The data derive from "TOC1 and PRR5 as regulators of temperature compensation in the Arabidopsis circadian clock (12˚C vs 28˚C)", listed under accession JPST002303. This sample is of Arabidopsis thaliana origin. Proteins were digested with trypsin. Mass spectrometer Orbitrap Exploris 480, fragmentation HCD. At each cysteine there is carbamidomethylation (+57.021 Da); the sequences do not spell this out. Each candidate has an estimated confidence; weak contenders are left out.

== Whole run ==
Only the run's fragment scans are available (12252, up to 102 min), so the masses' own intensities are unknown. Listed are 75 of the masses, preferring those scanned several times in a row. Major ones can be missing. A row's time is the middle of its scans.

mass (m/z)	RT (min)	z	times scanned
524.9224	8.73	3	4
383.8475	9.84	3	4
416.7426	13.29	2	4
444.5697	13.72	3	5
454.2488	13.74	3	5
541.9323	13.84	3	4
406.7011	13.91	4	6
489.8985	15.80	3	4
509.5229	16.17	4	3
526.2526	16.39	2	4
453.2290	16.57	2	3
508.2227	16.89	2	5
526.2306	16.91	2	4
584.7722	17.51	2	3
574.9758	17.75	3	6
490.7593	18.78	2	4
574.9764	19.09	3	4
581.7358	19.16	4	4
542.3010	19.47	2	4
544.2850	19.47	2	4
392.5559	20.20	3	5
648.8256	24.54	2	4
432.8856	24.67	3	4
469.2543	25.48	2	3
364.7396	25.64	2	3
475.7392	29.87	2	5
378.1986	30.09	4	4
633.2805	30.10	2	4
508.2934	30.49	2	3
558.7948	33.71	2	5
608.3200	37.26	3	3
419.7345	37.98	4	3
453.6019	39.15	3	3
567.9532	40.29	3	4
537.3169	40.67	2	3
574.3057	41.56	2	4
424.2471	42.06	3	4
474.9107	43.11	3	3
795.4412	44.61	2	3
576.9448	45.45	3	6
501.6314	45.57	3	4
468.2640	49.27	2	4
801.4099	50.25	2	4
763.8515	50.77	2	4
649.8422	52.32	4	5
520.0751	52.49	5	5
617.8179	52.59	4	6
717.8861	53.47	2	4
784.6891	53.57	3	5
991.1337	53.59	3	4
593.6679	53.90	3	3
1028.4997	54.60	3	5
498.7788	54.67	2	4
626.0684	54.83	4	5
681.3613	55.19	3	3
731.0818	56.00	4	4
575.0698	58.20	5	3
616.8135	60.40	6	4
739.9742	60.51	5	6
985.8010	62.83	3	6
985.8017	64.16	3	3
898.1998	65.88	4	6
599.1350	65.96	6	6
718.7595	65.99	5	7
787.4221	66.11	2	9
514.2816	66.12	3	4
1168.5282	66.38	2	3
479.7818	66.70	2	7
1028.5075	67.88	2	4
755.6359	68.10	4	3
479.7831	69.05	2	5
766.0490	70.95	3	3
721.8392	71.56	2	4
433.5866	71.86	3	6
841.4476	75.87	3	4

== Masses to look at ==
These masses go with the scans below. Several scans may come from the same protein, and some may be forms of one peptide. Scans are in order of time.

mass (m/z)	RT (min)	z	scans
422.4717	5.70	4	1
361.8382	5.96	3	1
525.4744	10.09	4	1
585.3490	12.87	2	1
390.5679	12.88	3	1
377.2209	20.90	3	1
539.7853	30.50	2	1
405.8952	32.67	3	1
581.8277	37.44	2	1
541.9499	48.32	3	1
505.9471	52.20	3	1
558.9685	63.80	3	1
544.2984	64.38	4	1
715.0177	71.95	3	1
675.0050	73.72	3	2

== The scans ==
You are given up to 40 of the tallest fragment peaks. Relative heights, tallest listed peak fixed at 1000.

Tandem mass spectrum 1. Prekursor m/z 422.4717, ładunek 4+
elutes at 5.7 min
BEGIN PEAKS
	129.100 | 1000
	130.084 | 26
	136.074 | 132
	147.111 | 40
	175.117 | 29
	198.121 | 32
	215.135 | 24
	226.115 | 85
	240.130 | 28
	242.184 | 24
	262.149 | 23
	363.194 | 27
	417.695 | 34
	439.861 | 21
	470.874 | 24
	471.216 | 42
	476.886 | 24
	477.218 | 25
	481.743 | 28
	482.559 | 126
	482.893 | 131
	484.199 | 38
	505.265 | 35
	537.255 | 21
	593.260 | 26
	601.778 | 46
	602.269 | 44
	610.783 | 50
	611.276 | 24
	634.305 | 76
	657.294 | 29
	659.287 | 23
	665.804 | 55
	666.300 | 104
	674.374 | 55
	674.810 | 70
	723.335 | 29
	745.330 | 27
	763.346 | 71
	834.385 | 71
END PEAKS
Peak assignments:
129.100	y1-H2O
130.084	y1-NH3
147.111	y1
242.184	b2
417.695	y7++
481.743	y8++
482.559	y12+++
482.893	y12+++ M+1
484.199	int(PQEE)
505.265	y4
537.255	y9-H2O++
601.778	y10-H2O++
602.269	y10-NH3++
610.783	y10++
634.305	y5
665.804	y11-H2O++
666.300	y11-NH3++
674.810	y11++
723.335	y12++
745.330	y6-H2O
763.346	y6
834.385	y7
Best hit: LKPQEEKAEEDRSK
Chance of being right: 0.99

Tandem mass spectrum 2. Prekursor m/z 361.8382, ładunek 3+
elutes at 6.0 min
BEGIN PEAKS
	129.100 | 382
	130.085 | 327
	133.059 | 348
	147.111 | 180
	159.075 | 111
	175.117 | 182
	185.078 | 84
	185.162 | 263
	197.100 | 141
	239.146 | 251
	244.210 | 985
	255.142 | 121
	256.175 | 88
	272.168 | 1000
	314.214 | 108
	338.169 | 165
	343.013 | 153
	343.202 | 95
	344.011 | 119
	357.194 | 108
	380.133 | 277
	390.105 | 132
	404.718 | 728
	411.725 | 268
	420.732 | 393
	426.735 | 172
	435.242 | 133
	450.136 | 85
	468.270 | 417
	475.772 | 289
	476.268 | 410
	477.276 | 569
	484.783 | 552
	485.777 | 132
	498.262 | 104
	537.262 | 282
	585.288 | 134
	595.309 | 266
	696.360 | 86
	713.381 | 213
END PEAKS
Peak assignments:
175.117	y1
255.142	y2-NH3
272.168	y2
404.718	y7++
498.262	y4
595.309	y5
Best hit: DCGRPPEPR
Chance of being right: 0.99

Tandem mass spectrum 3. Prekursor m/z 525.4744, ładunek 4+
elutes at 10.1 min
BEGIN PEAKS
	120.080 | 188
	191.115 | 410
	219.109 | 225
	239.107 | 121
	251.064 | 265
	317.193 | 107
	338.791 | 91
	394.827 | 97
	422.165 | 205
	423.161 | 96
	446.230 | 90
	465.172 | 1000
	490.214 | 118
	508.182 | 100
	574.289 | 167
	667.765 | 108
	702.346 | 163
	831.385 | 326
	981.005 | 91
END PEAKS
Peak assignments:
574.289	y5
831.385	y8
Best hit: DTPYEGWM(+15.99)NGTAGEDPTNK
Chance of being right: 0.45

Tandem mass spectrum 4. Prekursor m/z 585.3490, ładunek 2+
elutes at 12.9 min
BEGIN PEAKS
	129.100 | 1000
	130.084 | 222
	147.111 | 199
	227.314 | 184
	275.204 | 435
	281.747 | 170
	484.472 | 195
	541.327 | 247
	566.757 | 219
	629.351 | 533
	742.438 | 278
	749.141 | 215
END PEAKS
Peak assignments:
129.100	y1-H2O
130.084	y1-NH3
147.111	y1
275.204	y2
541.327	b5
629.351	y6
742.438	y7
Best hit: IGEKLPAADKK
Chance of being right: 0.90

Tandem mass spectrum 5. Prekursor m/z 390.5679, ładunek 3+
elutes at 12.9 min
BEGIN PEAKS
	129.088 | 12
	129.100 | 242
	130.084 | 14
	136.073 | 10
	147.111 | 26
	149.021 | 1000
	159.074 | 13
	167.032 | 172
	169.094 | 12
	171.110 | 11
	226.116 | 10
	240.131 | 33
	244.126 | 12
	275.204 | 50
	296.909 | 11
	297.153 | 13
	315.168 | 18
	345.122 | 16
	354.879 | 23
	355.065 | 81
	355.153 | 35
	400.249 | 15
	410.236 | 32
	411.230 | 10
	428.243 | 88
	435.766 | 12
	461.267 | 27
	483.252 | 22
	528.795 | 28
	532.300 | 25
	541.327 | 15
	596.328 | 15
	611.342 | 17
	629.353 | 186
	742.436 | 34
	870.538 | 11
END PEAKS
Same neutral mass as scan 4, in a different charge state and at about the same time. Shared peaks include that scan's b5, y1, y2, y6 and y7.
Peak assignments:
129.100	y1-H2O
130.084	y1-NH3
147.111	y1
171.110	b2
240.131	int(PAA)
275.204	y2
355.153	int(PAAD)
400.249	a4
410.236	b4-H2O
428.243	b4
435.766	y8++
461.267	y4
483.252	int(PAADK)
528.795	y10++
532.300	y5
541.327	b5
611.342	y6-H2O
629.353	y6
742.436	y7
870.538	y8
Best hit: IGEKLPAADKK
Chance of being right: 0.99

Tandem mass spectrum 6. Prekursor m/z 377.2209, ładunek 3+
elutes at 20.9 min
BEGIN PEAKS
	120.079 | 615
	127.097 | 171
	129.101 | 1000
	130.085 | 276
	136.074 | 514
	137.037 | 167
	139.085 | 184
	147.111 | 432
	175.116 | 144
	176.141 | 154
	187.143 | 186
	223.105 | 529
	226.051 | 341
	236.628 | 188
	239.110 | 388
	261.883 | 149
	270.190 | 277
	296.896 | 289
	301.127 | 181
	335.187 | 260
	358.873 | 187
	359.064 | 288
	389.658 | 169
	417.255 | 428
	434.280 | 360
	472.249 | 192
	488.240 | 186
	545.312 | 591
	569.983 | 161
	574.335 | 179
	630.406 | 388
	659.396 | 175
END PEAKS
Peak assignments:
120.079	Imm-F
129.101	y1-H2O
130.085	y1-NH3
147.111	y1
236.628	y4++
270.190	b2
335.187	y3
417.255	b3
472.249	y4
545.312	b4
Best hit: RIFQIHTSK
Chance of being right: 0.99

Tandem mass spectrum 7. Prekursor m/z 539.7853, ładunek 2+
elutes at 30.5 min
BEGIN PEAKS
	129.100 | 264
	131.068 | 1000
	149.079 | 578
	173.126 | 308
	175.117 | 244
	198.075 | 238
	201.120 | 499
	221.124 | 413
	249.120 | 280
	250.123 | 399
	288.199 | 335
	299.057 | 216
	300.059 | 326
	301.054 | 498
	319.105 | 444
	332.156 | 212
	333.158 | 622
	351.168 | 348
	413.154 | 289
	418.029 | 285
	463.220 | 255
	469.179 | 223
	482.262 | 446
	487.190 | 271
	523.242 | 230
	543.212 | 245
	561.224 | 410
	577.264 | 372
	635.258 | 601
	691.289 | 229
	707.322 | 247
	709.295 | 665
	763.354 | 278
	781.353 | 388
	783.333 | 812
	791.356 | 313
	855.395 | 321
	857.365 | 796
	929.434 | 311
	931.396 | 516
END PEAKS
Peak assignments: no ion series assigned
Best hit: no confident match

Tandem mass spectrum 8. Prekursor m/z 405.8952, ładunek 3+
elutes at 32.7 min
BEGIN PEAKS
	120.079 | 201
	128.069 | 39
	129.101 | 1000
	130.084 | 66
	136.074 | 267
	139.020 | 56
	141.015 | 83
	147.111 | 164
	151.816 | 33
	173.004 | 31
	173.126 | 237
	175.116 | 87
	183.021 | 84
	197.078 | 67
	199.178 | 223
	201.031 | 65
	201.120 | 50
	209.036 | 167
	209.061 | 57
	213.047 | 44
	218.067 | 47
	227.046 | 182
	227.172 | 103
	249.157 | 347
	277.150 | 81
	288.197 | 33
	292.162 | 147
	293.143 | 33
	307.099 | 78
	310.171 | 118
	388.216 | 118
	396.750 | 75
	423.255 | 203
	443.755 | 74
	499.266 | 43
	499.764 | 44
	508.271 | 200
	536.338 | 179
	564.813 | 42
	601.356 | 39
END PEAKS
Peak assignments:
173.126	a2
175.116	y1
201.120	b2
288.197	y2
443.755	y7++
499.266	y8-H2O++
499.764	y8-NH3++
508.271	y8++
564.813	y9++
601.356	y5
Best hit: SLEEREALLR
Chance of being right: 0.90

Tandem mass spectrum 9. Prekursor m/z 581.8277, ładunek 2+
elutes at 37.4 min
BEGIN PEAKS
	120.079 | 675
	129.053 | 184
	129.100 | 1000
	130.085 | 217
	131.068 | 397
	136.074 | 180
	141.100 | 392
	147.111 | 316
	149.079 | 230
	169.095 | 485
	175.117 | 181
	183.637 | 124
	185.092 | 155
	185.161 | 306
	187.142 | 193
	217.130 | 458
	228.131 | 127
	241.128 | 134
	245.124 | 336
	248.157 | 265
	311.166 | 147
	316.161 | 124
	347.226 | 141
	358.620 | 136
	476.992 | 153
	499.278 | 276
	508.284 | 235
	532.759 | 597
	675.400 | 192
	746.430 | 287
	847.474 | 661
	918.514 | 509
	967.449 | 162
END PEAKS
Peak assignments:
120.079	Imm-F
129.100	y1-H2O
130.085	y1-NH3
141.100	int(PA-CO)
147.111	y1
169.095	int(PA)
217.130	a2
228.131	int(VQ)
245.124	b2
248.157	y2
316.161	b3
347.226	y3
499.278	y10-H2O++
508.284	y10++
675.400	y6
746.430	y7
847.474	y8
918.514	y9
Best hit: FPATATVQVTK
Chance of being right: 0.99

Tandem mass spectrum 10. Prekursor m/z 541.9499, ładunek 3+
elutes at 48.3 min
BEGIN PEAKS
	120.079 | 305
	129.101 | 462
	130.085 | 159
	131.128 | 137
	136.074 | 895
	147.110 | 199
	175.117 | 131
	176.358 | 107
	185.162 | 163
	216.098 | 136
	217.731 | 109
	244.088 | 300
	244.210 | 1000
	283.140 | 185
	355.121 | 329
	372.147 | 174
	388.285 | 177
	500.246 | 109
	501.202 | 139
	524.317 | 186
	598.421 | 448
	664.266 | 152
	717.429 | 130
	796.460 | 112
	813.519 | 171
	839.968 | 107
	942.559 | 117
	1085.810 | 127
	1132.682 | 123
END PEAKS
Peak assignments:
120.079	Imm-F
129.101	y1-H2O
130.085	y1-NH3
136.074	Imm-Y
147.110	y1
216.098	a2
244.088	b2
355.121	b3-NH3
372.147	b3
388.285	y3
501.202	b4-H2O
598.421	y5
664.266	b5-H2O
813.519	y7
942.559	y8
Best hit: QDQFYETNPLLKK
Chance of being right: 0.99

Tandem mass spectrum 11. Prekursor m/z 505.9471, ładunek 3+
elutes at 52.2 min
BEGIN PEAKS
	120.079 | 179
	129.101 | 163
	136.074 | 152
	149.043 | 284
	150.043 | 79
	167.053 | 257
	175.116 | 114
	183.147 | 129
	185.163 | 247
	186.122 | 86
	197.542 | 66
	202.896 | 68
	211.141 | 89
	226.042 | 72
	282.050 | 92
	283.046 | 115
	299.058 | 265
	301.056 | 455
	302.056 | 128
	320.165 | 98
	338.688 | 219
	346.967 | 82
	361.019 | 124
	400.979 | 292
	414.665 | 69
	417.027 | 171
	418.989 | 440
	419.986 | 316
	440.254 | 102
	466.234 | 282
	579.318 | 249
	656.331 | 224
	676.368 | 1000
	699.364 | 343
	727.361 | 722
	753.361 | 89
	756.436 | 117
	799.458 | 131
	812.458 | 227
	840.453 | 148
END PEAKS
Peak assignments:
136.074	Imm-Y
175.116	y1
338.688	y5++
466.234	y3
579.318	y4
656.331	b6
676.368	y5
699.364	a7
727.361	b7
840.453	b8
Best hit: EREALGALPLYQR
Chance of being right: 0.99

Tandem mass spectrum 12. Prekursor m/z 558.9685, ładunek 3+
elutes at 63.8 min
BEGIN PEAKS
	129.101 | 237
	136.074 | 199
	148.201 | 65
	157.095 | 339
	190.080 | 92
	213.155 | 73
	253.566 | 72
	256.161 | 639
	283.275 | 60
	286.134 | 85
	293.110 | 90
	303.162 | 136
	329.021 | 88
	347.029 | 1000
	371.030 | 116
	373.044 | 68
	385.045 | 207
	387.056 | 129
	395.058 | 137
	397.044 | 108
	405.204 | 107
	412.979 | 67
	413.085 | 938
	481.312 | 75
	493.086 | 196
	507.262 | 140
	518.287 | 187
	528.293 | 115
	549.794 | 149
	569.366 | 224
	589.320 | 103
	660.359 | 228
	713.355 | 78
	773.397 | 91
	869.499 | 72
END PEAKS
Peak assignments:
405.204	y3
518.287	y4
589.320	y5
660.359	y6
773.397	b7
Best hit: TSVKELDLEAALTER
Chance of being right: 0.90

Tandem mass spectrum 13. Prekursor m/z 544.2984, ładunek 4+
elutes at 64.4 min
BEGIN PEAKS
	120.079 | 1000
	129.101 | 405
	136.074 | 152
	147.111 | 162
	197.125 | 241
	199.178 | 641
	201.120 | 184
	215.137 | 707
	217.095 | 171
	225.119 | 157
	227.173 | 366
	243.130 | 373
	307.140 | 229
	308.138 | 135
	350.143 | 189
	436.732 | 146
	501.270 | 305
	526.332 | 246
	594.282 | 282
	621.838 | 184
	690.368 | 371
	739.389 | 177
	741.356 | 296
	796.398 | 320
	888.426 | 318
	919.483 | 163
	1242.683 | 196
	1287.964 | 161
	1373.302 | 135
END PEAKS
Peak assignments:
129.101	y1-H2O
147.111	y1
199.178	a2
227.173	b2
307.140	y2
350.143	int(PDH)
621.838	y11++
690.368	y12++
1242.683	y11
Best hit: ILEINPDHPIIKDLNAACK
Chance of being right: 0.90

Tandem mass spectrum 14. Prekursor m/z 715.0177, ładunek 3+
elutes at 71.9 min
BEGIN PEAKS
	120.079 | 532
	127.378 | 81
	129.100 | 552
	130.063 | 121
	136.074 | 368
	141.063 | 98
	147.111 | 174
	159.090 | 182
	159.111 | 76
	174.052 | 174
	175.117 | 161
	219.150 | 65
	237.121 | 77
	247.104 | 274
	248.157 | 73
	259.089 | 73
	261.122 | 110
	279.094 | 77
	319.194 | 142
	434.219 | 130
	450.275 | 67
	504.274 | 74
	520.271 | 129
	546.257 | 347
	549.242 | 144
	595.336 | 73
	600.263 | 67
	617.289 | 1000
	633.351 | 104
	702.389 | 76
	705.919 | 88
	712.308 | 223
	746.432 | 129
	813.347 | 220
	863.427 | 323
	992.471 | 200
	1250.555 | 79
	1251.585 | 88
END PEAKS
Peak assignments:
120.079	Imm-F
136.074	Imm-Y
175.117	y1
259.089	int(EE)
261.122	int(LM(+15.99))
279.094	int(DY)
520.271	b4
546.257	y4
600.263	y5-NH3
617.289	y5
633.351	b5
746.432	b6
863.427	y7
992.471	y8
1250.555	y10
Best hit: IKDYLLM(+15.99)EEEFVANQER
Chance of being right: 0.99

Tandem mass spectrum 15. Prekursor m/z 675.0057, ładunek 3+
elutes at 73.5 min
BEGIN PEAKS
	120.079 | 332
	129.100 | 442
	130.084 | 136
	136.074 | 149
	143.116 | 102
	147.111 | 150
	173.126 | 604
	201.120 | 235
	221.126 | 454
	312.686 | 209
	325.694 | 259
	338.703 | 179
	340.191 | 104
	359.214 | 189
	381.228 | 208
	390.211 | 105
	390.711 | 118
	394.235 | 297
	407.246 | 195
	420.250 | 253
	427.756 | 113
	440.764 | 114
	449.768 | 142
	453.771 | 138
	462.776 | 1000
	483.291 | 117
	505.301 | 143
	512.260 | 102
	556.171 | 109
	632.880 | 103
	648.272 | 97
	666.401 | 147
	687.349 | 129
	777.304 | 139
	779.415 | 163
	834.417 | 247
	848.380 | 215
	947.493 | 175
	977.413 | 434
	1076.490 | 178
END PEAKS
Peak assignments:
120.079	Imm-F
129.100	y1-H2O
130.084	y1-NH3
147.111	y1
173.126	a2
201.120	b2
687.349	y6
834.417	y7
848.380	b8
947.493	y8
977.413	b9
1076.490	b10
Best hit: SLGGRDFDEVLFNHFAAK
Chance of being right: 0.90

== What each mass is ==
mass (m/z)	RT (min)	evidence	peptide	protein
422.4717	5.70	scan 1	LKPQEEKAEEDRSK	RPT2A (or a close relative)
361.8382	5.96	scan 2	DCGRPPEPR	PTAC10
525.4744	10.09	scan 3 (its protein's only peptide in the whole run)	DTPYEGWM(+15.99)NGTAGEDPTNK (only a guess)	T3F12.4, if the peptide is right (rests on one peptide)
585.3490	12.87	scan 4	IGEKLPAADKK	HSP70-1 (or a close relative)
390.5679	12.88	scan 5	IGEKLPAADKK	HSP70-1 (or a close relative)
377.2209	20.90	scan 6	RIFQIHTSK	RPT2A (or a close relative)
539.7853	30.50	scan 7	unlabelled	-
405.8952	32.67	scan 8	SLEEREALLR	PTAC10
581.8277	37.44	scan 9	FPATATVQVTK	TOC159
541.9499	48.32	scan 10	QDQFYETNPLLKK	F13I12.120
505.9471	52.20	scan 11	EREALGALPLYQR	QCR7-1 (or a close relative)
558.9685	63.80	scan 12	TSVKELDLEAALTER	PTAC10
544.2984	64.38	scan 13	ILEINPDHPIIKDLNAACK	HSP90-5
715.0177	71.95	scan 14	IKDYLLM(+15.99)EEEFVANQER	RPT2A (or a close relative)
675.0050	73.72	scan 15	SLGGRDFDEVLFNHFAAK	HSP70-14 (or a close relative)

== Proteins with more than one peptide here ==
- Scans 1, 6 and 14: 3 peptides of 26S proteasome regulatory subunit 4 homolog A (RPT2A, Q9SZD4). These scans cover residues 71-101 and 366-374 of its 443 residues. Each could also come from a close relative.
- Scans 2, 8 and 12: 3 peptides of Protein PLASTID TRANSCRIPTIONALLY ACTIVE 10 (PTAC10, F4JF21). These scans cover residues 374-382, 464-478 and 517-526 of its 668 residues.